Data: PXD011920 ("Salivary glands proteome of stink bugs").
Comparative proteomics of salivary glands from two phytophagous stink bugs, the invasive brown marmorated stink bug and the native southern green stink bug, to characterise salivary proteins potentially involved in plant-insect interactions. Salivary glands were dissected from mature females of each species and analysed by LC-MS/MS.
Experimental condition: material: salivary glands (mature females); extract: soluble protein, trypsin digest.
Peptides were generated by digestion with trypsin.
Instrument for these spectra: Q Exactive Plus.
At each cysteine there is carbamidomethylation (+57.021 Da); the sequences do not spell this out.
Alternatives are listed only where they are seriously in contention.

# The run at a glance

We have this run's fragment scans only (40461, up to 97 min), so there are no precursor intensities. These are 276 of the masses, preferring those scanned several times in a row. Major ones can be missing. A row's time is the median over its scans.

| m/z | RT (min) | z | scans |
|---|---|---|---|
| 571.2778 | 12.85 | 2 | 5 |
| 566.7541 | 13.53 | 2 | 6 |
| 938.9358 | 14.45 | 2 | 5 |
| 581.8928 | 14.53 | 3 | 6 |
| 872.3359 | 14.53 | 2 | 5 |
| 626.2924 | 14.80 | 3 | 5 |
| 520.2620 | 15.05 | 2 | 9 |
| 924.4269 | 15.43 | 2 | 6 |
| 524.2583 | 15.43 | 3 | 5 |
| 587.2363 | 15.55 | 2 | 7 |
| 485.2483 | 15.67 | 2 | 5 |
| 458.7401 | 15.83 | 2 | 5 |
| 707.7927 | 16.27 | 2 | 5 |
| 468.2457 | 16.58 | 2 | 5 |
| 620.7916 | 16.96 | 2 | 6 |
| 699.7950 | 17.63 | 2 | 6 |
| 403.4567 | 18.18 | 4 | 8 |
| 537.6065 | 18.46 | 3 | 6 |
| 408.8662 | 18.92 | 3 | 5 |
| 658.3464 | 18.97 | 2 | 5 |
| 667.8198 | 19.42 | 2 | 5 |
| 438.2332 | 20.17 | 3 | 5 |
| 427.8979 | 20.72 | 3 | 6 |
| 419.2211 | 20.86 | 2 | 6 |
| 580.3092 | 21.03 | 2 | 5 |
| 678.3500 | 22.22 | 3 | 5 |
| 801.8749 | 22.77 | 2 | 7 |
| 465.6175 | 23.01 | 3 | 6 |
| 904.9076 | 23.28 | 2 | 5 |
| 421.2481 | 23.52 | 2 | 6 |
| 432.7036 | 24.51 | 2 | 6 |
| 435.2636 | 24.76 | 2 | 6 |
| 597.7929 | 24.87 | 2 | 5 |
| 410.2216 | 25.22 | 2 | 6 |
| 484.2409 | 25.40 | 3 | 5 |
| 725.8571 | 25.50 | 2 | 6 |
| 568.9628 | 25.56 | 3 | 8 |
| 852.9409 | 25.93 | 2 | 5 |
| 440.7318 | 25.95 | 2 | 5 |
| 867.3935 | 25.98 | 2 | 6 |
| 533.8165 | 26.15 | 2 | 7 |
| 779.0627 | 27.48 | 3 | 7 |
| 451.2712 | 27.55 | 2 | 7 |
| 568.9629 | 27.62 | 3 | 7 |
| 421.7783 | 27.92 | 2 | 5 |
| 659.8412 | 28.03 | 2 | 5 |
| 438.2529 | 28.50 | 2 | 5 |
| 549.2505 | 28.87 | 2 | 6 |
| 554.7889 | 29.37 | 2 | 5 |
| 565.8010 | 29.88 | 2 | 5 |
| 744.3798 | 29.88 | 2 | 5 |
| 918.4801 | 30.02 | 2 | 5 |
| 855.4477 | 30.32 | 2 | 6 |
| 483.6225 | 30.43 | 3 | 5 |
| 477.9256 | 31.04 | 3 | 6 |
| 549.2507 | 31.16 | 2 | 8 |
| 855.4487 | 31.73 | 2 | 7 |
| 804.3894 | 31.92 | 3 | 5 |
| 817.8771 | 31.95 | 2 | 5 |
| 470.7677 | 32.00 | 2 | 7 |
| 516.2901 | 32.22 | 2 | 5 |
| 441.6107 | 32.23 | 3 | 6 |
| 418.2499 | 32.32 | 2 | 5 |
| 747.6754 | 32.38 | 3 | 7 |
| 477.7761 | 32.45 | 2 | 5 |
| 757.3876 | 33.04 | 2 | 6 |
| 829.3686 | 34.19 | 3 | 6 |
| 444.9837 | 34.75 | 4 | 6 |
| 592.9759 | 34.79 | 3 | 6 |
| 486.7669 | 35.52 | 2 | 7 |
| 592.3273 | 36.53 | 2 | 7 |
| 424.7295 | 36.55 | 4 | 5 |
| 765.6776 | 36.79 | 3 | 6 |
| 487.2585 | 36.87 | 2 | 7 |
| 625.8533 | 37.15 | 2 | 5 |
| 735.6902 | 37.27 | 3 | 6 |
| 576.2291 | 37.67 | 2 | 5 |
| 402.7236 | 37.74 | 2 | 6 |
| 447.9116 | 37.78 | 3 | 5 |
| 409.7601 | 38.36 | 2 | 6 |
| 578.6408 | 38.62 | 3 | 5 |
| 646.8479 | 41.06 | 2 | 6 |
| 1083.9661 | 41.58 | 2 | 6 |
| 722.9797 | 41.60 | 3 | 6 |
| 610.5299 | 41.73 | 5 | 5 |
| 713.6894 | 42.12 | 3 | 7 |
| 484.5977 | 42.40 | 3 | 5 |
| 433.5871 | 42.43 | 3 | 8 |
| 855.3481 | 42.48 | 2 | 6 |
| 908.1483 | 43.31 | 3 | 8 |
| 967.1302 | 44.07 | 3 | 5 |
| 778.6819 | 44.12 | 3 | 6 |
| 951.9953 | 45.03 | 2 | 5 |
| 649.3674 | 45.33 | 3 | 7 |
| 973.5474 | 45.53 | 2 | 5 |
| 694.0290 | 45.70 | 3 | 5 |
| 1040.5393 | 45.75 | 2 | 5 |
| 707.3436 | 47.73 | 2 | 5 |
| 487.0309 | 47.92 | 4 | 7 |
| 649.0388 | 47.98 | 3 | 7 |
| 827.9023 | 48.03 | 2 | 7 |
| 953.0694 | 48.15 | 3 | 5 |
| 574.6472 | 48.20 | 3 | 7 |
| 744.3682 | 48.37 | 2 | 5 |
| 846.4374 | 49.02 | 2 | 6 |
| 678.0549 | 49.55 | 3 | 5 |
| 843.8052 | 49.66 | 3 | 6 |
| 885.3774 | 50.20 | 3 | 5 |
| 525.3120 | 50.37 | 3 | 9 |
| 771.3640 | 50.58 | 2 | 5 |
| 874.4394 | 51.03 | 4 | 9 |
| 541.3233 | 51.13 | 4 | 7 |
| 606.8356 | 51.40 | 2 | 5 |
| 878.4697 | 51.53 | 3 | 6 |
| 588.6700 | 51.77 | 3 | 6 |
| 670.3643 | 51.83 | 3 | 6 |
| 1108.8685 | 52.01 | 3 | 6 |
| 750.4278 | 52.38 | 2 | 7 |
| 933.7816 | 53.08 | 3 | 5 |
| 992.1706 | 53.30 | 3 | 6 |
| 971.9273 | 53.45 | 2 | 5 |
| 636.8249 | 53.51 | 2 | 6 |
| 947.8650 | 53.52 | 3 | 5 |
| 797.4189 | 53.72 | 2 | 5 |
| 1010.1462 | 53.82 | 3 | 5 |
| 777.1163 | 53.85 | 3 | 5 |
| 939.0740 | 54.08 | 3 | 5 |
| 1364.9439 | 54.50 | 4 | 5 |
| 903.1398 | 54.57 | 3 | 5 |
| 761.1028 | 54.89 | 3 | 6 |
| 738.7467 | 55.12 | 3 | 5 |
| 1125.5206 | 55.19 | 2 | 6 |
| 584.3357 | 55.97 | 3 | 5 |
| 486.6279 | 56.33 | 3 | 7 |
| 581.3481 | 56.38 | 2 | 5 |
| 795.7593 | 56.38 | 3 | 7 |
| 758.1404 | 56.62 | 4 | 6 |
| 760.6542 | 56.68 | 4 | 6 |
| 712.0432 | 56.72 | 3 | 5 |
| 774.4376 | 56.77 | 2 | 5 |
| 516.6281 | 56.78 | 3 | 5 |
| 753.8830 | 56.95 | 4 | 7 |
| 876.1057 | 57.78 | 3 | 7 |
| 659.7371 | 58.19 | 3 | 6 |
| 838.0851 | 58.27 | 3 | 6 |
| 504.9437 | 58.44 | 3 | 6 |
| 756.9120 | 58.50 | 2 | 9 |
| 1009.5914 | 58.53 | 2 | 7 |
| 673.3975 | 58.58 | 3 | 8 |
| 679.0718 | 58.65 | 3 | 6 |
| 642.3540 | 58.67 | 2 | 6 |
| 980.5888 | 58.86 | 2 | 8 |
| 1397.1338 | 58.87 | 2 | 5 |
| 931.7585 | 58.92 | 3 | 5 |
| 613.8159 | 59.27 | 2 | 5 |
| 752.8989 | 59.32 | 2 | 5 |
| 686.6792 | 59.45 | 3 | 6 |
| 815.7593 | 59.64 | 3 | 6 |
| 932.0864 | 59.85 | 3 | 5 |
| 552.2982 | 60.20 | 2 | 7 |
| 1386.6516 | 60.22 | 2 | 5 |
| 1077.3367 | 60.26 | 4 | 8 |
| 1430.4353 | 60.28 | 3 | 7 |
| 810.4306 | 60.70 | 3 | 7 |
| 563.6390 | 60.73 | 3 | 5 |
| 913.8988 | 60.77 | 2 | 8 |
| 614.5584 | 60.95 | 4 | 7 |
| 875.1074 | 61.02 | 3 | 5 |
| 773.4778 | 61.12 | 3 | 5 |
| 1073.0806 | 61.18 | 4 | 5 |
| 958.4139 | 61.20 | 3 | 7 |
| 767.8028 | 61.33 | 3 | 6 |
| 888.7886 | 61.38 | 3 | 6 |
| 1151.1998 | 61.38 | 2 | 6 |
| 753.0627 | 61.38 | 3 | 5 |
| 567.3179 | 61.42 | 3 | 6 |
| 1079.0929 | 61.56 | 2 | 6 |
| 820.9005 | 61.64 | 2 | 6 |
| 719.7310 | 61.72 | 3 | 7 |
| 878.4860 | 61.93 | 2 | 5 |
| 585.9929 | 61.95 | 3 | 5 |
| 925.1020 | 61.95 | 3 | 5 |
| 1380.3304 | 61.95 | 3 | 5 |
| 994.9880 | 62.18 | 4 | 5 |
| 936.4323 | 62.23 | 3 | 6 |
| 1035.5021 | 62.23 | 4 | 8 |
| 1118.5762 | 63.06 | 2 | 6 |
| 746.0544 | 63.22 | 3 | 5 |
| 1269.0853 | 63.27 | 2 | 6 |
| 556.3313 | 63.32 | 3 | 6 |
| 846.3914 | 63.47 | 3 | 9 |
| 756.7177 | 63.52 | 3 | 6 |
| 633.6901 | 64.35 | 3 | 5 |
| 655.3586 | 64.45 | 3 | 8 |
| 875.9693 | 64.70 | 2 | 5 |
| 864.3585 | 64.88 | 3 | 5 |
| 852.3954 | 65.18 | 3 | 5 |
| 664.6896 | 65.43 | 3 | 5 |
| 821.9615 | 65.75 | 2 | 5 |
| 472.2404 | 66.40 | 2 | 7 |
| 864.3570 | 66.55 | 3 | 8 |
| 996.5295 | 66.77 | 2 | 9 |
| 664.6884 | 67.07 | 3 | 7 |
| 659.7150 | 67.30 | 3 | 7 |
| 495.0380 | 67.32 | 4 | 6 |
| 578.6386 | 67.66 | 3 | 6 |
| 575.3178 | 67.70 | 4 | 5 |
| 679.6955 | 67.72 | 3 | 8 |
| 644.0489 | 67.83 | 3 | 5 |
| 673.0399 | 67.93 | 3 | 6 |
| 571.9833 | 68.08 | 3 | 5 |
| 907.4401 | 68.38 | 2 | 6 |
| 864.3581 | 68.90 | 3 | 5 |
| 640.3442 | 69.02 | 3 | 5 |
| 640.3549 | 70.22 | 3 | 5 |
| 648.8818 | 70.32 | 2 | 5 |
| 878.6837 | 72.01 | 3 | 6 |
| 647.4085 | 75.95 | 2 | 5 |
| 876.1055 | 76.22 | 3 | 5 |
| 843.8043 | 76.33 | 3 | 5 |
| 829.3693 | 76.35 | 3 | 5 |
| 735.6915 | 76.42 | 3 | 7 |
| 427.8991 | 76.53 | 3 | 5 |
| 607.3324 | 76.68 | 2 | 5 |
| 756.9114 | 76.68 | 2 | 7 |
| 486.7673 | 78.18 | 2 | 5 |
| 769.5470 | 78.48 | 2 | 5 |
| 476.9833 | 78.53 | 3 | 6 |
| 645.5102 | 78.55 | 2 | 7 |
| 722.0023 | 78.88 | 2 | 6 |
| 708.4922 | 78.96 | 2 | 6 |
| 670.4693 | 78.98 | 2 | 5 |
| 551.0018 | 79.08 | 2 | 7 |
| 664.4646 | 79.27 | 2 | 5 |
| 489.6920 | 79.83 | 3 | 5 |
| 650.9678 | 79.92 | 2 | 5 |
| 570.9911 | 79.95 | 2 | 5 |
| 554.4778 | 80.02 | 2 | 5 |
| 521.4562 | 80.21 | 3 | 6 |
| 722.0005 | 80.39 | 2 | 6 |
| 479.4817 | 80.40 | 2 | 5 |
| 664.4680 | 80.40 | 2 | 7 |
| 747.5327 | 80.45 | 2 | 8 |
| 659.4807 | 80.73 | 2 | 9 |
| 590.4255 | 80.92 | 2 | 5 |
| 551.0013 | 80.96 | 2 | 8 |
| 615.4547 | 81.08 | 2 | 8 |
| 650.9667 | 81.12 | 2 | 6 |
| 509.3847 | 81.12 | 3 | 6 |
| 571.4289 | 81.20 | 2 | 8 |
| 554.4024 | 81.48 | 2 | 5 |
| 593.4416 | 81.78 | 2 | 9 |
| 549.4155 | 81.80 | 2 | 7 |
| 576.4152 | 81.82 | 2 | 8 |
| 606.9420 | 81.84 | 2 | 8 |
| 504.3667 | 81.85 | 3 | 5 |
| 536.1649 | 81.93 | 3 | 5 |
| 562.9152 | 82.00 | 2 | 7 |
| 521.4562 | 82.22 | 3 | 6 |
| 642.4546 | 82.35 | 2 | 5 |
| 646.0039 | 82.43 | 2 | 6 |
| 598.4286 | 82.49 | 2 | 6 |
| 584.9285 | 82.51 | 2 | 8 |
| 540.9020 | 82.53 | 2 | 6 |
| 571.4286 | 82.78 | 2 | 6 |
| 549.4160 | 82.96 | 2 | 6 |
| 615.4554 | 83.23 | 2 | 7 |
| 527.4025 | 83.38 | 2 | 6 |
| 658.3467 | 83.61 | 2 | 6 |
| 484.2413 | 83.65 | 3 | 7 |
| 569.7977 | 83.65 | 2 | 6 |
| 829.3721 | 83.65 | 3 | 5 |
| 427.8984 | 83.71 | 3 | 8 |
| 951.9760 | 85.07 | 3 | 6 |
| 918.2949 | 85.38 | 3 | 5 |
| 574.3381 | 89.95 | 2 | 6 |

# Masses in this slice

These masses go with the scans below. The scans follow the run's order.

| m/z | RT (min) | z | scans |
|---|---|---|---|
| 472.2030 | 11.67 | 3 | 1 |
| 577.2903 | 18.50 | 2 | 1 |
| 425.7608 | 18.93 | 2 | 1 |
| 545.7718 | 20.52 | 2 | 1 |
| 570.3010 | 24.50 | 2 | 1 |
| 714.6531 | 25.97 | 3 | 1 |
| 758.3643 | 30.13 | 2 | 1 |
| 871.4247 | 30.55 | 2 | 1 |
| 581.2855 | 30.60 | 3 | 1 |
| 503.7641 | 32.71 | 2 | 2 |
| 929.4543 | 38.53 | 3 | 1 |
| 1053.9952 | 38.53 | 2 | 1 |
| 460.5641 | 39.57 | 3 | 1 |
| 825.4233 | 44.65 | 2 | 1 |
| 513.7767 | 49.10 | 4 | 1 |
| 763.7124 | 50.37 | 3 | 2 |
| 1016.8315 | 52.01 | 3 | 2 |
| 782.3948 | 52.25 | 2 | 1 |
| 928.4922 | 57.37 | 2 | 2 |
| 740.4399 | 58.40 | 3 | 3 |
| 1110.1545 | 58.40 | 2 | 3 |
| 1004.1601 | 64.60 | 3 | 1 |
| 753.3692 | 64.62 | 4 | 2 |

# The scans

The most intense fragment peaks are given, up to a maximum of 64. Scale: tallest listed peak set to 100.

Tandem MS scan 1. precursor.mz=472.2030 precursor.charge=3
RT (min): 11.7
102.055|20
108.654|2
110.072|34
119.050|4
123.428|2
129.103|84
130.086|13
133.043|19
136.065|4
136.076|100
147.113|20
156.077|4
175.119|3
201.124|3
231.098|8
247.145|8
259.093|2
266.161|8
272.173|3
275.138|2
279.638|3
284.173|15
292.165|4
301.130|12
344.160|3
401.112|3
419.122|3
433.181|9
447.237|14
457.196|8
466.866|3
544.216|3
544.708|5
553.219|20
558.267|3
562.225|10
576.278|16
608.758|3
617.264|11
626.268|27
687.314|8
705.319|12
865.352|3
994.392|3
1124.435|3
Peak labels: [(147.113, "y1"), (284.173, "y2"), (447.237, "y3"), (576.278, "y4"), (705.319, "y5"), (865.352, "y6"), (433.181, "y6^2+"), (994.392, "y7"), (562.225, "y8^2+"), (626.268, "y9^2+"), (292.165, "b2"), (129.103, "y1-H2O"), (130.086, "y1-NH3"), (266.161, "y2-H2O"), (558.267, "y4-H2O"), (279.638, "y4-H2O^2+"), (687.314, "y5-H2O"), (344.160, "y5-H2O^2+"), (553.219, "y8-H2O^2+"), (617.264, "y9-H2O^2+"), (275.138, "b2-NH3"), (231.098, "EE-CO internal"), (259.093, "EE internal"), (301.130, "YH internal"), (401.112, "EEC-H2O internal"), (419.122, "EEC internal"), (102.055, "immonium E"), (110.072, "immonium H"), (133.043, "immonium C(cam)"), (136.076, "immonium Y")]
Rank 1: YKEECEEYHK
Probability: 0.99

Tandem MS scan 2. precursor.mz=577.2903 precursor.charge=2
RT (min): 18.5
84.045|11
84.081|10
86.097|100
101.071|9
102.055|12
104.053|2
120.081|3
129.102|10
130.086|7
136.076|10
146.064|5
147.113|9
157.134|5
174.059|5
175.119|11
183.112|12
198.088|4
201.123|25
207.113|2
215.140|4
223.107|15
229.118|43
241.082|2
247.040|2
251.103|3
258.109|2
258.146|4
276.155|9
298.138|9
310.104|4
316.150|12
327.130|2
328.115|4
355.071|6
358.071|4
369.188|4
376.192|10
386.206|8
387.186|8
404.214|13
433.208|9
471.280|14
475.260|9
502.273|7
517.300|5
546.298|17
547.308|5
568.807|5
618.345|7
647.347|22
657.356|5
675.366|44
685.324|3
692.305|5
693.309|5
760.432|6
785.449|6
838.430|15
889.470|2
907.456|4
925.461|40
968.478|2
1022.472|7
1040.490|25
Peak labels: [(147.113, "y1"), (276.155, "y2"), (404.214, "y3"), (517.300, "y4"), (618.345, "y5"), (675.366, "y6"), (838.430, "y7"), (925.461, "y8"), (1040.490, "y9"), (229.118, "b2"), (316.150, "b3"), (129.102, "y1-H2O"), (130.086, "y1-NH3"), (258.146, "y2-H2O"), (386.206, "y3-H2O"), (387.186, "y3-NH3"), (657.356, "y6-H2O"), (907.456, "y8-H2O"), (1022.472, "y9-H2O"), (298.138, "b3-H2O"), (201.123, "a2"), (215.140, "TI internal"), (223.107, "SY-CO internal"), (251.103, "SY internal"), (258.109, "QE internal"), (84.045, "immonium E-H2O"), (84.081, "immonium K-NH3"), (86.097, "immonium L/I"), (101.071, "immonium Q"), (102.055, "immonium E"), (136.076, "immonium Y")]
Rank 1: IDSYGTIQEK
Probability: 0.99

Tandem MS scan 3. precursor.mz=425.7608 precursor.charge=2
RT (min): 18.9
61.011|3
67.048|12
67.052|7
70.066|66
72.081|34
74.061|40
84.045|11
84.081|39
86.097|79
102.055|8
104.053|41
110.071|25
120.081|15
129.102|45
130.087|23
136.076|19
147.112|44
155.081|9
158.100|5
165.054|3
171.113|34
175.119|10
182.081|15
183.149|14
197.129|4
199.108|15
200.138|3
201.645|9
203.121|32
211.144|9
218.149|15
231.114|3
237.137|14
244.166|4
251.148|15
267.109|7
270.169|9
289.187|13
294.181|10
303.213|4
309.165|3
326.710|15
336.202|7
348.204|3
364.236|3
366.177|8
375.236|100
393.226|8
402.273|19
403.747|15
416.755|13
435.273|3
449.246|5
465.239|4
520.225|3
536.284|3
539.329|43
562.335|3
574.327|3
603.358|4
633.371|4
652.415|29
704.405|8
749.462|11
Peak labels: [(147.112, "y1"), (218.149, "y2"), (289.187, "y3"), (402.273, "y4"), (539.329, "y5"), (270.169, "y5^2+"), (652.415, "y6"), (326.710, "y6^2+"), (749.462, "y7"), (375.236, "y7^2+"), (199.108, "b2"), (449.246, "b4"), (562.335, "b5"), (633.371, "b6"), (704.405, "b7"), (129.102, "y1-H2O"), (130.087, "y1-NH3"), (200.138, "y2-H2O"), (294.181, "b3-H2O"), (74.061, "a1"), (171.113, "a2"), (416.755, "parent-H2O^2+"), (183.149, "PL-CO internal"), (211.144, "PL internal"), (251.148, "LH internal"), (348.204, "PLH internal"), (364.236, "LHL internal"), (393.226, "HLAA internal"), (435.273, "LHLA internal"), (603.358, "PLHLAA internal"), (70.066, "immonium P"), (84.081, "immonium K-NH3"), (86.097, "immonium L/I"), (110.071, "immonium H")]
Rank 1: TPLHLAAK
Probability: 0.50
Close rivals: TPLHIAAK, probability 0.50

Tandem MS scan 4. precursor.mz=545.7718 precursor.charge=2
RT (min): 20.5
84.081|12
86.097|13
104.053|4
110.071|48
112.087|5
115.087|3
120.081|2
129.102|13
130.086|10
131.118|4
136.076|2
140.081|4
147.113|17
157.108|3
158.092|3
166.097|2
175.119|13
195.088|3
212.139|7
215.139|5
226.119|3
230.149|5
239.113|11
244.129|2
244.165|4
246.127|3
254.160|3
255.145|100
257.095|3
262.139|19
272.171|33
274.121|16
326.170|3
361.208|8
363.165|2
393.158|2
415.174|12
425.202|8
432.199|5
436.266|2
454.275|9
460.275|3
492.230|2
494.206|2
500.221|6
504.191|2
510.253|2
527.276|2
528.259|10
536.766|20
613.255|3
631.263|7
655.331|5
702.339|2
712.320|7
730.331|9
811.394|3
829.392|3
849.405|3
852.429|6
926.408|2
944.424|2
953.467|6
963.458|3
Peak labels: [(147.113, "y1"), (262.139, "y2"), (361.208, "y3"), (460.275, "y4"), (852.429, "y7"), (953.467, "y8"), (239.113, "b2"), (500.221, "b4"), (631.263, "b5"), (730.331, "b6"), (829.392, "b7"), (944.424, "b8"), (129.102, "y1-H2O"), (130.086, "y1-NH3"), (244.129, "y2-H2O"), (613.255, "b5-H2O"), (712.320, "b6-H2O"), (811.394, "b7-H2O"), (926.408, "b8-H2O"), (702.339, "a6"), (536.766, "parent-H2O^2+"), (363.165, "TNF internal"), (393.158, "NFM internal"), (492.230, "NFMV internal"), (494.206, "TNFM internal"), (84.081, "immonium K-NH3"), (104.053, "immonium M"), (110.071, "immonium H"), (120.081, "immonium F")]
Rank 1: HTNFMVVDK
Probability: 0.99

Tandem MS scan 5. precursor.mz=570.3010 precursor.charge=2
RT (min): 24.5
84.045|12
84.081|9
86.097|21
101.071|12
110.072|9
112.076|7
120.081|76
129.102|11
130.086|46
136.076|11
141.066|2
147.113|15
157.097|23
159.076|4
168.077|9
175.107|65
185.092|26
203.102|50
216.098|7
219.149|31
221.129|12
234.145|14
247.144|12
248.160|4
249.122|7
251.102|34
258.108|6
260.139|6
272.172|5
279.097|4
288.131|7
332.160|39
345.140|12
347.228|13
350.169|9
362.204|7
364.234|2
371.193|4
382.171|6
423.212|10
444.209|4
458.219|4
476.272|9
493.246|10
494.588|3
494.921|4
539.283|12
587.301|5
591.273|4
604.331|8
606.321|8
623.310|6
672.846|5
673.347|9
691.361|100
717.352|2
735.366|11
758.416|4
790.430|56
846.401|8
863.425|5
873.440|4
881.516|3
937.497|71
Peak labels: [(147.113, "y1"), (234.145, "y2"), (347.228, "y3"), (476.272, "y4"), (604.331, "y5"), (691.361, "y6"), (790.430, "y7"), (937.497, "y8"), (203.102, "b2"), (350.169, "b3"), (129.102, "y1-H2O"), (130.086, "y1-NH3"), (587.301, "y5-NH3"), (673.347, "y6-H2O"), (185.092, "b2-H2O"), (332.160, "b3-H2O"), (175.107, "a2"), (216.098, "SQ internal"), (219.149, "FV-CO internal"), (221.129, "TF-CO internal"), (247.144, "FV internal"), (249.122, "TF internal"), (258.108, "QE internal"), (345.140, "SQE internal"), (371.193, "QEL internal"), (444.209, "VSQE internal"), (84.045, "immonium E-H2O"), (84.081, "immonium K-NH3"), (86.097, "immonium L/I"), (101.071, "immonium Q"), (120.081, "immonium F")]
Rank 1: TTFVSQELSK
Probability: 0.99
Probable co-eluting peptide: DYQELMNTK (2+, m/z 571.26): y2 248.160, b2 279.097, y3 362.204, y4 493.246, y6 735.366, y7 863.425

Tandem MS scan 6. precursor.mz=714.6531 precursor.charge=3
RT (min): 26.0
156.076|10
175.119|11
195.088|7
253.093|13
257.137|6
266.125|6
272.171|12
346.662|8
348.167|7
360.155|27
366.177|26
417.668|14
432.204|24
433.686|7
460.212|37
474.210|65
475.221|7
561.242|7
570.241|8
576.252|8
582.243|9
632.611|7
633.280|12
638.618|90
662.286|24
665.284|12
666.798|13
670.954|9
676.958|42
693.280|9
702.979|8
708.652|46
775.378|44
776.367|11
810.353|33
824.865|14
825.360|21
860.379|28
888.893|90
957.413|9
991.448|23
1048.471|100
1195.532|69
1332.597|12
Peak labels: [(175.119, "y1"), (272.171, "y2"), (432.204, "y3"), (561.242, "y4"), (662.286, "y5"), (775.378, "y6"), (991.448, "y8"), (1048.471, "y9"), (1195.532, "y10"), (1332.597, "y11"), (666.798, "y11^2+"), (824.865, "y14^2+"), (860.379, "y15^2+"), (888.893, "y16^2+"), (957.413, "y17^2+"), (638.618, "y17^3+"), (676.958, "y18^3+"), (366.177, "b3"), (810.353, "b8"), (474.210, "b9^2+"), (576.252, "b11^2+"), (348.167, "b3-H2O"), (693.280, "b7-H2O"), (708.652, "parent-H2O^3+"), (195.088, "HG internal"), (253.093, "DH internal"), (266.125, "HGA internal"), (825.360, "y14^2+ 13C")]
Rank 1: IDHGAGCVHFGTDLTECPR
Probability: 0.99

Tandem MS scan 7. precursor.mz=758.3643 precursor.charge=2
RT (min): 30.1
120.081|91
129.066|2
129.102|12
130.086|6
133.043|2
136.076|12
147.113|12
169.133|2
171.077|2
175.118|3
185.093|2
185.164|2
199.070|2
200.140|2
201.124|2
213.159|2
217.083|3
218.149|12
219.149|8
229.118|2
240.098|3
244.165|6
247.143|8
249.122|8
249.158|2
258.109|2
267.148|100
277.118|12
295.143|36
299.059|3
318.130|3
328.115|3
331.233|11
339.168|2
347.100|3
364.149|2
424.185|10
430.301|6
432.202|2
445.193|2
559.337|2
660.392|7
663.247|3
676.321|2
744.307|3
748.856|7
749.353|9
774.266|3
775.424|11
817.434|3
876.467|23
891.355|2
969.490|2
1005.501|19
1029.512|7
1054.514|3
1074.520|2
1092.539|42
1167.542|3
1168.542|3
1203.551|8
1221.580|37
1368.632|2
Peak labels: [(147.113, "y1"), (218.149, "y2"), (331.233, "y3"), (430.301, "y4"), (559.337, "y5"), (660.392, "y6"), (775.424, "y7"), (876.467, "y8"), (1005.501, "y9"), (1092.539, "y10"), (1221.580, "y11"), (295.143, "b2"), (424.185, "b3"), (129.102, "y1-H2O"), (130.086, "y1-NH3"), (200.140, "y2-H2O"), (201.124, "y2-NH3"), (1074.520, "y10-H2O"), (676.321, "y12-NH3^2+"), (267.148, "a2"), (749.353, "parent-H2O^2+"), (185.164, "VI-CO internal"), (199.070, "ES-H2O internal"), (213.159, "VI internal"), (217.083, "ES internal"), (229.118, "EV internal"), (249.122, "FE-CO internal"), (277.118, "FE internal"), (318.130, "SET internal"), (364.149, "FES internal"), (445.193, "DTEV internal"), (120.081, "immonium F")]
Rank 1: FFESETDTEVIAK
Probability: 0.99

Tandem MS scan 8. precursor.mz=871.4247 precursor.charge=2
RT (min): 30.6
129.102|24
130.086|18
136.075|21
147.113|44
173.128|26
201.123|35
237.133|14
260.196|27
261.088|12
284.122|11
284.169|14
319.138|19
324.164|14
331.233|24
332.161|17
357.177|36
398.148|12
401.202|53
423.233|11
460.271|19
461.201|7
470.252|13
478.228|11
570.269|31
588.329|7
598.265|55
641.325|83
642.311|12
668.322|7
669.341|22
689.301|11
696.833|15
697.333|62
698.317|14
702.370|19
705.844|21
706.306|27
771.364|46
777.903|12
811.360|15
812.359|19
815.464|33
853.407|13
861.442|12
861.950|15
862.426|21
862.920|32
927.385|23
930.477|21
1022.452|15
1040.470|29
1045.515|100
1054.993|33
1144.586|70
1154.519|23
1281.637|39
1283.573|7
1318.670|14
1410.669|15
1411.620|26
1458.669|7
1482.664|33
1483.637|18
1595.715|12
Peak labels: [(147.113, "y1"), (260.196, "y2"), (331.233, "y3"), (460.271, "y4"), (588.329, "y5"), (702.370, "y6"), (815.464, "y7"), (930.477, "y8"), (1045.515, "y9"), (1144.586, "y10"), (1281.637, "y11"), (641.325, "y11^2+"), (1410.669, "y12"), (705.844, "y12^2+"), (771.364, "y13^2+"), (201.123, "b2"), (332.161, "b3"), (461.201, "b4"), (598.265, "b5"), (697.333, "b6"), (812.359, "b7"), (927.385, "b8"), (1040.470, "b9"), (1154.519, "b10"), (1411.620, "b12"), (706.306, "b12^2+"), (1482.664, "b13"), (1595.715, "b14"), (129.102, "y1-H2O"), (130.086, "y1-NH3"), (696.833, "y12-H2O^2+"), (1022.452, "b9-H2O"), (173.128, "a2"), (570.269, "a5"), (669.341, "a6"), (862.426, "parent-H2O^2+"), (862.920, "parent-NH3^2+"), (237.133, "HV internal"), (261.088, "ME internal"), (398.148, "MEH internal")]
Rank 1: SLMEHVDDLNQEAIK
Probability: 0.99

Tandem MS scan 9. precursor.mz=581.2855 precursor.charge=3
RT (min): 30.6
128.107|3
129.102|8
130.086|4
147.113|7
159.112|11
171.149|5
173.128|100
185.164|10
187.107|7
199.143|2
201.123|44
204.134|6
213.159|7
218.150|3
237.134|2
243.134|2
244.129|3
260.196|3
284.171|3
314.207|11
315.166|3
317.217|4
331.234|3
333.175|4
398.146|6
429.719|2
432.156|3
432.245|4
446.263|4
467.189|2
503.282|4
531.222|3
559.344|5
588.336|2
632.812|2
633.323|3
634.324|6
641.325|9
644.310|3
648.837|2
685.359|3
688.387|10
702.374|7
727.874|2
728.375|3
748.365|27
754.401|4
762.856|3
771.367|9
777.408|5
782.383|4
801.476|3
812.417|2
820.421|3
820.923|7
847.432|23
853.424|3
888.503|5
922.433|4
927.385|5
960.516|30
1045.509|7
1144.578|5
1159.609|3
The same neutral mass as scan 8, at another charge and at about the same time. Shared peaks include scan 8's y2, y3, y5, y6, y9, y10, y11^2+ and y13^2+.
Peak labels: [(147.113, "y1"), (260.196, "y2"), (331.234, "y3"), (588.336, "y5"), (702.374, "y6"), (1045.509, "y9"), (1144.578, "y10"), (641.325, "y11^2+"), (771.367, "y13^2+"), (201.123, "b2"), (927.385, "b8"), (129.102, "y1-H2O"), (130.086, "y1-NH3"), (314.207, "y3-NH3"), (632.812, "y11-NH3^2+"), (762.856, "y13-NH3^2+"), (173.128, "a2"), (237.134, "HV internal"), (398.146, "MEH internal"), (467.189, "HVDD internal")]
Rank 1: SLMEHVDDLNQEAIK
Probability: 0.99

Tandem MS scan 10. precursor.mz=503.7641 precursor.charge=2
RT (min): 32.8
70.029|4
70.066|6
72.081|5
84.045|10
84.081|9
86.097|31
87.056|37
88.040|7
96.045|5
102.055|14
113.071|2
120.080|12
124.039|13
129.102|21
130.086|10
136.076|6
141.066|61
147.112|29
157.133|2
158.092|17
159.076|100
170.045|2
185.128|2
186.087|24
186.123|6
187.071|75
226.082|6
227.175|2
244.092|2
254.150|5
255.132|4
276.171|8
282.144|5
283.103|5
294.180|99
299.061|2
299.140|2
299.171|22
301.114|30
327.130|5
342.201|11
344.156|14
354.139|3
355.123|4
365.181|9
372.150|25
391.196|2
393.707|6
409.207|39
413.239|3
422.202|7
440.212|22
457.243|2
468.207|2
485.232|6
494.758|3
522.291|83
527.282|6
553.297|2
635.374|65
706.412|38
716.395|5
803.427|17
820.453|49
Peak labels: [(147.112, "y1"), (294.180, "y2"), (409.207, "y3"), (522.291, "y4"), (635.374, "y5"), (706.412, "y6"), (820.453, "y7"), (187.071, "b2"), (301.114, "b3"), (372.150, "b4"), (485.232, "b5"), (129.102, "y1-H2O"), (130.086, "y1-NH3"), (276.171, "y2-H2O"), (391.196, "y3-H2O"), (803.427, "y7-NH3"), (283.103, "b3-H2O"), (354.139, "b4-H2O"), (355.123, "b4-NH3"), (468.207, "b5-NH3"), (159.076, "a2"), (344.156, "a4"), (494.758, "parent-H2O^2+"), (157.133, "AI-CO internal"), (158.092, "NA-CO internal"), (185.128, "AI internal"), (186.087, "NA internal"), (226.082, "EN-H2O internal"), (227.175, "IL internal"), (244.092, "EN internal"), (299.171, "NAI internal"), (342.201, "ILD internal"), (413.239, "AILD internal"), (84.045, "immonium E-H2O"), (84.081, "immonium K-NH3"), (86.097, "immonium L/I"), (87.056, "immonium N"), (88.040, "immonium D"), (102.055, "immonium E"), (120.080, "immonium F")]
Rank 1: GENAILDFK
Probability: 0.99

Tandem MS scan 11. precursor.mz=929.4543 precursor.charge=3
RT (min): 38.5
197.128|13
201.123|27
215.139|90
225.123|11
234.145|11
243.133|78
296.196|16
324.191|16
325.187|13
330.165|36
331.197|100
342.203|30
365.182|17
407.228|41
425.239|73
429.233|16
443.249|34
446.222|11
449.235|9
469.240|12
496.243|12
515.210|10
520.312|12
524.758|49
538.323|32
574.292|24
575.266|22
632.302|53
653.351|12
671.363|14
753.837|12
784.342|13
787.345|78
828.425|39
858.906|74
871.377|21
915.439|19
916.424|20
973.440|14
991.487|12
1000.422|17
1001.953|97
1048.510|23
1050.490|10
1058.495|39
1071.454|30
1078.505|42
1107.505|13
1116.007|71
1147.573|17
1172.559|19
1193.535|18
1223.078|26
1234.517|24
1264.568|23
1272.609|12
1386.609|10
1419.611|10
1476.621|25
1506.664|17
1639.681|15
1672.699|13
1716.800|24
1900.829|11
Peak labels: [(234.145, "y2"), (331.197, "y3"), (446.222, "y4"), (575.266, "y5"), (787.345, "y7"), (915.439, "y8"), (1078.505, "y9"), (1193.535, "y10"), (1264.568, "y11"), (1506.664, "y13"), (753.837, "y13^2+"), (1716.800, "y15"), (858.906, "y15^2+"), (916.424, "y16^2+"), (973.440, "y17^2+"), (1001.953, "y18^2+"), (1058.495, "y19^2+"), (1116.007, "y20^2+"), (1172.559, "y21^2+"), (1223.078, "y22^2+"), (1272.609, "y23^2+"), (243.133, "b2"), (342.203, "b3"), (443.249, "b4"), (671.363, "b6"), (1107.505, "y20-NH3^2+"), (225.123, "b2-H2O"), (324.191, "b3-H2O"), (425.239, "b4-H2O"), (538.323, "b5-H2O"), (653.351, "b6-H2O"), (991.487, "b18-H2O^2+"), (215.139, "a2"), (201.123, "VT internal"), (325.187, "PIN internal"), (330.165, "TID internal"), (429.233, "VTID internal")]
Rank 1: EIVTIDIGNDPINQADYKPDEDPSK
Probability: 0.99

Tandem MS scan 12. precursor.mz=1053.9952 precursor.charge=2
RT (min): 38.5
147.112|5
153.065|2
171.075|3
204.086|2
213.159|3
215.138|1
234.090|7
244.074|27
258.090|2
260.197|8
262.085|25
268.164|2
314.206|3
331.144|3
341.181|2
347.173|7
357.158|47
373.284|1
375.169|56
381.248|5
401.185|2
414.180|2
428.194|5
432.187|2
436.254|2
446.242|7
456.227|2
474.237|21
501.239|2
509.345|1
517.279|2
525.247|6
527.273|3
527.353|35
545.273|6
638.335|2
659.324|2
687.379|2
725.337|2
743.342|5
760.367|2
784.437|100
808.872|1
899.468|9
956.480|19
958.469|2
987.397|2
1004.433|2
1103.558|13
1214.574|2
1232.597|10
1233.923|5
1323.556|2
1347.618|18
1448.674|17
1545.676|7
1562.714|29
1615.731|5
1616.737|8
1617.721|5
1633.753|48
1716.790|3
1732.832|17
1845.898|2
Peak labels: [(147.112, "y1"), (260.197, "y2"), (373.284, "y3"), (527.353, "y5"), (687.379, "y6"), (784.437, "y7"), (899.468, "y8"), (956.480, "y9"), (1103.558, "y10"), (1232.597, "y11"), (1347.618, "y12"), (1448.674, "y13"), (1562.714, "y14"), (1633.753, "y15"), (1732.832, "y16"), (1845.898, "y17"), (262.085, "b2"), (375.169, "b3"), (474.237, "b4"), (545.273, "b5"), (659.324, "b6"), (760.367, "b7"), (1004.433, "b9"), (1323.556, "b12"), (1214.574, "y11-H2O"), (1545.676, "y14-NH3"), (1615.731, "y15-H2O"), (1616.737, "y15-NH3"), (808.872, "y15-NH3^2+"), (244.074, "b2-H2O"), (357.158, "b3-H2O"), (456.227, "b4-H2O"), (527.273, "b5-H2O"), (743.342, "b7-NH3"), (987.397, "b9-NH3"), (234.090, "a2"), (347.173, "a3"), (446.242, "a4"), (517.279, "a5"), (213.159, "IV internal"), (215.138, "TI internal"), (258.090, "PC internal"), (268.164, "PGI internal"), (314.206, "TIV internal"), (381.248, "PGII internal"), (428.194, "CPGI internal"), (525.247, "PCPGI internal"), (638.335, "PCPGII internal")]
Rank 1: CTIVANTDEFGDPCPGIIK
Probability: 0.99

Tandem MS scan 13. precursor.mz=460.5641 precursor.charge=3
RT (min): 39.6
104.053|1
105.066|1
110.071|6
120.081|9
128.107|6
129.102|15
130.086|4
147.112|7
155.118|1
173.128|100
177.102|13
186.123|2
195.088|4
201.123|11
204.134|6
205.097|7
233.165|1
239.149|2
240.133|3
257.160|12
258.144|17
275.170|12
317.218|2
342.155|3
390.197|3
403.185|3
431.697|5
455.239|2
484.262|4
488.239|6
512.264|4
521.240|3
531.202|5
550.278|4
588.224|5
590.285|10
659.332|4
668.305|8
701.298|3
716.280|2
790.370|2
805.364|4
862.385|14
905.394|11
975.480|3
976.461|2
Peak labels: [(147.112, "y1"), (275.170, "y2"), (390.197, "y3"), (521.240, "y4"), (668.305, "y5"), (805.364, "y6"), (403.185, "y6^2+"), (862.385, "y7"), (431.697, "y7^2+"), (488.239, "y8^2+"), (590.285, "y10^2+"), (201.123, "b2"), (258.144, "b3"), (129.102, "y1-H2O"), (130.086, "y1-NH3"), (257.160, "y2-H2O"), (240.133, "b3-H2O"), (173.128, "a2"), (177.102, "GF-CO internal"), (195.088, "GH internal"), (205.097, "GF internal"), (342.155, "GHF internal"), (455.239, "FIGH internal"), (531.202, "HFMD internal"), (104.053, "immonium M"), (110.071, "immonium H"), (120.081, "immonium F")]
Rank 1: SIGFIGHFMDQK
Probability: 0.99

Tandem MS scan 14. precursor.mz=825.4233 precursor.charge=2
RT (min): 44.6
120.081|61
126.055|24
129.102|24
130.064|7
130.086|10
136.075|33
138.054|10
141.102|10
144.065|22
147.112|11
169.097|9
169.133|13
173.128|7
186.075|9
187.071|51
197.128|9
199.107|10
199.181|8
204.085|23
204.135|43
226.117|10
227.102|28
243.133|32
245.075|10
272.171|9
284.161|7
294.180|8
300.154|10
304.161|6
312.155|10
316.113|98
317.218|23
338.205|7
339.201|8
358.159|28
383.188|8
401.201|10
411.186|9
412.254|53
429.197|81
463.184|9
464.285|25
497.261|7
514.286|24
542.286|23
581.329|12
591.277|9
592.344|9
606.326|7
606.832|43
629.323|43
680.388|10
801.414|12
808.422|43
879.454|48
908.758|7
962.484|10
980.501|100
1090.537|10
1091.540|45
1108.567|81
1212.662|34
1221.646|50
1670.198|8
Peak labels: [(147.112, "y1"), (204.135, "y2"), (317.218, "y3"), (464.285, "y4"), (592.344, "y5"), (808.422, "y7"), (879.454, "y8"), (980.501, "y9"), (1108.567, "y10"), (1221.646, "y11"), (187.071, "b2"), (316.113, "b3"), (429.197, "b4"), (542.286, "b5"), (129.102, "y1-H2O"), (130.086, "y1-NH3"), (962.484, "y9-H2O"), (1091.540, "y10-NH3"), (411.186, "b4-H2O"), (401.201, "a4"), (514.286, "a5"), (243.133, "EL internal"), (245.075, "DE internal"), (358.159, "DEL internal"), (120.081, "immonium F")]
Rank 1: ADELLQTASEQFLGK
Probability: 0.99

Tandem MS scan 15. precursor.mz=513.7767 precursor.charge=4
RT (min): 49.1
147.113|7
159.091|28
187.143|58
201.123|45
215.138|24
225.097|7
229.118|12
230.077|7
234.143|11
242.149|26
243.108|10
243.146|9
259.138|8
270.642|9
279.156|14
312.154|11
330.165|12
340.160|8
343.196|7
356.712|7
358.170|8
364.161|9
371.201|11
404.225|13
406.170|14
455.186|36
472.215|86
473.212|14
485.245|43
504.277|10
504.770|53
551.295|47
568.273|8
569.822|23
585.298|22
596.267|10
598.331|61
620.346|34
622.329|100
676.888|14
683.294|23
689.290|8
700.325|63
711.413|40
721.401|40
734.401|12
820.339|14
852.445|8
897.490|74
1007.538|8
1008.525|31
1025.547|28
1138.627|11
Peak labels: [(147.113, "y1"), (234.143, "y2"), (371.201, "y3"), (485.245, "y4"), (598.331, "y5"), (711.413, "y6"), (897.490, "y7"), (1025.547, "y8"), (1138.627, "y9"), (569.822, "y9^2+"), (620.346, "y10^2+"), (676.888, "y11^2+"), (734.401, "y12^2+"), (243.146, "b2"), (358.170, "b3"), (472.215, "b4"), (585.298, "b5"), (700.325, "b6"), (1007.538, "y8-H2O"), (1008.525, "y8-NH3"), (504.277, "y8-H2O^2+"), (504.770, "y8-NH3^2+"), (340.160, "b3-H2O"), (455.186, "b4-NH3"), (568.273, "b5-NH3"), (683.294, "b6-NH3"), (187.143, "IT-CO internal"), (201.123, "ID-CO internal"), (215.138, "IT internal"), (225.097, "HS internal"), (229.118, "ID internal"), (230.077, "DN internal"), (242.149, "LQ internal"), (312.154, "DIT-H2O internal"), (330.165, "DIT internal"), (343.196, "TLQ internal"), (159.091, "immonium W")]
Rank 1: NKDNIDITLQWLINHSK
Probability: 0.99

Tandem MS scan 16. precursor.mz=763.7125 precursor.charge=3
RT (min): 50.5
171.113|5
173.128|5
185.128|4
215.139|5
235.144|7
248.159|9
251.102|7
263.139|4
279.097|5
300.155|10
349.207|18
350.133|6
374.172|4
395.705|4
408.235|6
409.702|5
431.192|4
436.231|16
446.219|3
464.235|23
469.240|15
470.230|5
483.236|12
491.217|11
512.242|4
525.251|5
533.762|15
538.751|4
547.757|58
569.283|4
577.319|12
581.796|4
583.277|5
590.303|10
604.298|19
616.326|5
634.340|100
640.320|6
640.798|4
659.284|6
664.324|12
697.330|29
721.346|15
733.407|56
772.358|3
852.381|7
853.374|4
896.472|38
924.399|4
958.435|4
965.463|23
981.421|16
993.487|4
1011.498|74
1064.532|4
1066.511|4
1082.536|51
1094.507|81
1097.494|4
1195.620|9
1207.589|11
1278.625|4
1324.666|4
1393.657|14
Peak labels: [(248.159, "y2"), (349.207, "y3"), (464.235, "y4"), (577.319, "y5"), (634.340, "y6"), (733.407, "y7"), (896.472, "y8"), (1011.498, "y9"), (1082.536, "y10"), (1195.620, "y11"), (1324.666, "y12"), (171.113, "b2"), (436.231, "b5"), (664.324, "b7"), (721.346, "b8"), (409.702, "b9^2+"), (965.463, "b10"), (483.236, "b10^2+"), (1094.507, "b11"), (547.757, "b11^2+"), (1207.589, "b12"), (604.298, "b12^2+"), (1278.625, "b13"), (1393.657, "b14"), (697.330, "b14^2+"), (446.219, "y4-H2O"), (616.326, "y6-H2O"), (993.487, "y9-H2O"), (1064.532, "y10-H2O"), (538.751, "b11-H2O^2+"), (408.235, "a5"), (1066.511, "a11"), (185.128, "LA internal"), (235.144, "YV-CO internal"), (251.102, "DY-CO internal"), (263.139, "YV internal"), (279.097, "DY internal"), (300.155, "LAD internal"), (350.133, "ADY internal"), (374.172, "PFE internal"), (431.192, "GPFE internal"), (659.284, "PMGPFE internal")]
Rank 1: LGAGHPMGPFELADYVGLDTTK
Probability: 0.99

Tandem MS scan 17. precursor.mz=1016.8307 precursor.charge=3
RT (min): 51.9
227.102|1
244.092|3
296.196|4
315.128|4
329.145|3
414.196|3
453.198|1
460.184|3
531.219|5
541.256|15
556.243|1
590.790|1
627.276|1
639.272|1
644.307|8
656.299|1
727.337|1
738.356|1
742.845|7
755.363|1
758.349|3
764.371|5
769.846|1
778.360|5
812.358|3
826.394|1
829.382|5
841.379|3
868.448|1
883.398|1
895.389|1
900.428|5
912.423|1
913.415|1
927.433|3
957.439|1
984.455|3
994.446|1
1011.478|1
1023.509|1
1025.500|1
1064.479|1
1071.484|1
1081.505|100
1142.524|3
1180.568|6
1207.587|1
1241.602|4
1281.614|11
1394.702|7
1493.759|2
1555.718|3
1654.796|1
Peak labels: [(764.371, "y6"), (927.433, "y7"), (984.455, "y8"), (1081.505, "y9"), (541.256, "y9^2+"), (1180.568, "y10"), (590.790, "y10^2+"), (1281.614, "y11"), (1394.702, "y12"), (1493.759, "y13"), (329.145, "b3"), (460.184, "b4"), (531.219, "b5"), (644.307, "b6"), (758.349, "b7"), (829.382, "b8"), (900.428, "b9"), (957.439, "b10"), (1071.484, "b11"), (1142.524, "b12"), (1241.602, "b13"), (1555.718, "b16"), (1654.796, "b17"), (1064.479, "y9-NH3"), (627.276, "b6-NH3"), (812.358, "b8-NH3"), (883.398, "b9-NH3"), (244.092, "NE internal"), (315.128, "NEA internal"), (414.196, "AVNE internal")]
Rank 1: AQEMAINAAGNAVNEAVITVPGYFNQAER
Probability: 0.99

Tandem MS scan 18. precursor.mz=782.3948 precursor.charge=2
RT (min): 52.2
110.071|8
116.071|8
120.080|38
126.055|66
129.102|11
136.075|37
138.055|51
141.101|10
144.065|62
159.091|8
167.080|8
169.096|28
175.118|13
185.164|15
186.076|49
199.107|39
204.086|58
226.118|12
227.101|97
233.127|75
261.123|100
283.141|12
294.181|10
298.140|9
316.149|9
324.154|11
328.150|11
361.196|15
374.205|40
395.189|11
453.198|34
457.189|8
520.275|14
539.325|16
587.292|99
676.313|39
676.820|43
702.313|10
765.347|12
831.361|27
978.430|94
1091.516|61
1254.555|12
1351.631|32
Peak labels: [(175.118, "y1"), (361.196, "y2"), (587.292, "y4"), (702.313, "y5"), (831.361, "y6"), (978.430, "y7"), (1091.516, "y8"), (1254.555, "y9"), (1351.631, "y10"), (676.313, "y10^2+"), (185.164, "a2"), (374.205, "LPY internal"), (765.347, "PYIFED internal"), (120.080, "immonium F"), (136.075, "immonium Y"), (159.091, "immonium W"), (676.820, "y10^2+ 13C")]
Rank 1: VLPYIFEDPEWR
Probability: 0.99

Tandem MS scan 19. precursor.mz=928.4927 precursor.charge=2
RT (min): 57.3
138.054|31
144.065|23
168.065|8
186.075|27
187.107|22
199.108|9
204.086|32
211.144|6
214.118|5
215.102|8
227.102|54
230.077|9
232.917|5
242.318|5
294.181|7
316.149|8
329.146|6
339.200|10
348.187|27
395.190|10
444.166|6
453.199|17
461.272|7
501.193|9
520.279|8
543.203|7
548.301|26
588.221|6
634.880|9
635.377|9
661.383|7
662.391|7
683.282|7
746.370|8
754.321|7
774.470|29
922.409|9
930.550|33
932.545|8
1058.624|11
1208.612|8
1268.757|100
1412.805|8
Peak labels: [(348.187, "y4"), (461.272, "y5"), (548.301, "y6"), (661.383, "y7"), (774.470, "y8"), (930.550, "y10"), (1058.624, "y11"), (1268.757, "y13"), (634.880, "y13^2+"), (1412.805, "y15"), (215.102, "b2"), (329.146, "b3"), (444.166, "b4"), (501.193, "b5"), (588.221, "b6"), (187.107, "a2"), (211.144, "PL internal"), (214.118, "VN internal"), (230.077, "ND internal"), (339.200, "PLQ internal"), (635.377, "y13^2+ 13C")]
Rank 1: DVNDGSPLQGVLLSLSGGK
Probability: 0.99

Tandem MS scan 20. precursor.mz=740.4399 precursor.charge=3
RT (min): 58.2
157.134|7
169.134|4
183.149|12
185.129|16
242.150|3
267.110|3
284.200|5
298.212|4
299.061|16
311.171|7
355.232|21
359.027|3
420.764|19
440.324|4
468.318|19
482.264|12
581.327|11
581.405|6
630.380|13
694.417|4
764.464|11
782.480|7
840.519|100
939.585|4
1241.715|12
Peak labels: [(630.380, "y6"), (840.519, "y8"), (420.764, "y8^2+"), (939.585, "y9"), (1241.715, "y12"), (185.129, "b2"), (298.212, "b3"), (355.232, "b4"), (468.318, "b5"), (581.405, "b6"), (782.480, "b8"), (764.464, "b8-H2O"), (157.134, "a2"), (440.324, "a5"), (284.200, "LIG internal"), (311.171, "NPV internal"), (482.264, "PIAAE internal"), (581.327, "PIAAEV internal")]
Rank 1: ALIGIISNPVNSTVPIAAEVLK
Probability: 0.90

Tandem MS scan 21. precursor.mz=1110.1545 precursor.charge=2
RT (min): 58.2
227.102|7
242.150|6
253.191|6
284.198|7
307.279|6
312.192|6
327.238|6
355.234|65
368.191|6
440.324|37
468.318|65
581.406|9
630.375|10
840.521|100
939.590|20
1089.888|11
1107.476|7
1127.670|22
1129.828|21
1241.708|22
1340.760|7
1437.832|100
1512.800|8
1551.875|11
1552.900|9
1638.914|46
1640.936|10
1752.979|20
The same neutral mass as scan 20, in a different charge state and at about the same time. The peaks in common include that scan's b4, b5, b6, y6, y8, y9 and y12.
Peak labels: [(630.375, "y6"), (840.521, "y8"), (939.590, "y9"), (1127.670, "y11"), (1241.708, "y12"), (1437.832, "y14"), (1551.875, "y15"), (1638.914, "y16"), (355.234, "b4"), (468.318, "b5"), (581.406, "b6"), (327.238, "a4"), (440.324, "a5"), (284.198, "LIG internal")]
Rank 1: ALIGIISNPVNSTVPIAAEVLK
Probability: 0.99

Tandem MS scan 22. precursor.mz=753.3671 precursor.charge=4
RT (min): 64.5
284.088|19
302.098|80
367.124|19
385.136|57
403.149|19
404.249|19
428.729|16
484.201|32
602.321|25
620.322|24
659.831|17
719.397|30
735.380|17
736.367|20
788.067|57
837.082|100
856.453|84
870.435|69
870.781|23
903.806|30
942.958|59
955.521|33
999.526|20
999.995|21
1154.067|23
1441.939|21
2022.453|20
Peak labels: [(404.249, "y4"), (620.322, "y6"), (719.397, "y7"), (856.453, "y8"), (428.729, "y8^2+"), (955.521, "y9"), (602.321, "y11^2+"), (659.831, "y12^2+"), (942.958, "y17^2+"), (788.067, "y22^3+"), (837.082, "y23^3+"), (903.806, "y25^3+"), (302.098, "b3"), (403.149, "b4"), (284.088, "b3-H2O"), (385.136, "b4-H2O"), (484.201, "b5-H2O")]
Rank 1: DGETVFGVAHIFASFNDTFVHVTDLSGK
Probability: 0.90

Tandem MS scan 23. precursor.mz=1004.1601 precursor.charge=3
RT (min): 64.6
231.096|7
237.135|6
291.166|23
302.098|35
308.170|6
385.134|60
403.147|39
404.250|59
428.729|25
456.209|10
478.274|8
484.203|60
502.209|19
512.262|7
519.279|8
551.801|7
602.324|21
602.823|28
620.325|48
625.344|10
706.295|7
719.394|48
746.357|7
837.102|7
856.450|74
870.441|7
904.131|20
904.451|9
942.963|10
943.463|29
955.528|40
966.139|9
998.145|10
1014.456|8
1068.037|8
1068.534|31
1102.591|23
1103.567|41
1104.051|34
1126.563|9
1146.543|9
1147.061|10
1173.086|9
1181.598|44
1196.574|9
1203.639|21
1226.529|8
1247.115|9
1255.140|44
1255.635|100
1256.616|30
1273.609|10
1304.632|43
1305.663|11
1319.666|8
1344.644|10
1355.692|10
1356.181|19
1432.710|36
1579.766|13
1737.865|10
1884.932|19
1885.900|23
The same neutral mass as scan 22, at another charge and at about the same time. The peaks in common include that scan's y4, y6, y7, y8, y8^2+, y9, y11^2+ and y17^2+.
Peak labels: [(291.166, "y3"), (404.250, "y4"), (519.279, "y5"), (620.325, "y6"), (719.394, "y7"), (856.450, "y8"), (428.729, "y8^2+"), (955.528, "y9"), (1102.591, "y10"), (551.801, "y10^2+"), (1203.639, "y11"), (602.324, "y11^2+"), (1432.710, "y13"), (1579.766, "y14"), (1737.865, "y16"), (1884.932, "y17"), (942.963, "y17^2+"), (1068.037, "y19^2+"), (1103.567, "y20^2+"), (1181.598, "y22^2+"), (1255.140, "y23^2+"), (302.098, "b3"), (403.147, "b4"), (502.209, "b5"), (706.295, "b7"), (1126.563, "b11"), (1273.609, "b12"), (1344.644, "b13"), (1146.543, "b21^2+"), (1173.086, "y22-NH3^2+"), (385.134, "b4-H2O"), (484.203, "b5-H2O"), (1255.635, "b12-H2O"), (998.145, "parent-H2O^3+"), (231.096, "ET internal"), (237.135, "VH internal"), (308.170, "VAH internal"), (602.823, "y11^2+ 13C")]
Rank 1: DGETVFGVAHIFASFNDTFVHVTDLSGK
Probability: 0.99

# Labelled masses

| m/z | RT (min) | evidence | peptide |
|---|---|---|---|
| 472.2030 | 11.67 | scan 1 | YKEECEEYHK |
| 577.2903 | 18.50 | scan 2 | IDSYGTIQEK |
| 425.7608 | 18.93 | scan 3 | TPLHLAAK (I or L uncertain) |
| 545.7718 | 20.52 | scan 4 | HTNFMVVDK |
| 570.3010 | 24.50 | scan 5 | TTFVSQELSK |
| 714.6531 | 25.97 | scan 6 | IDHGAGCVHFGTDLTECPR |
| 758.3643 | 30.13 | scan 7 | FFESETDTEVIAK |
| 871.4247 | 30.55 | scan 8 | SLMEHVDDLNQEAIK |
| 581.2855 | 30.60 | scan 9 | SLMEHVDDLNQEAIK |
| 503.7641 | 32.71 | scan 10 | GENAILDFK |
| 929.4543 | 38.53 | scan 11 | EIVTIDIGNDPINQADYKPDEDPSK |
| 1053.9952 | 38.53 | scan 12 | CTIVANTDEFGDPCPGIIK |
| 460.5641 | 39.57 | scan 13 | SIGFIGHFMDQK |
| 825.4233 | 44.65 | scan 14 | ADELLQTASEQFLGK |
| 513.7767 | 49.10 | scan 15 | NKDNIDITLQWLINHSK |
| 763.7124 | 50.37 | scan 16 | LGAGHPMGPFELADYVGLDTTK |
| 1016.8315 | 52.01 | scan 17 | AQEMAINAAGNAVNEAVITVPGYFNQAER |
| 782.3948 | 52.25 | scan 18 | VLPYIFEDPEWR |
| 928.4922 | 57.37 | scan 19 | DVNDGSPLQGVLLSLSGGK |
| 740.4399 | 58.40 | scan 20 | ALIGIISNPVNSTVPIAAEVLK |
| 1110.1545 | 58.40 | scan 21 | ALIGIISNPVNSTVPIAAEVLK |
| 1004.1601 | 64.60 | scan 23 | DGETVFGVAHIFASFNDTFVHVTDLSGK |
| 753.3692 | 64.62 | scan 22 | DGETVFGVAHIFASFNDTFVHVTDLSGK |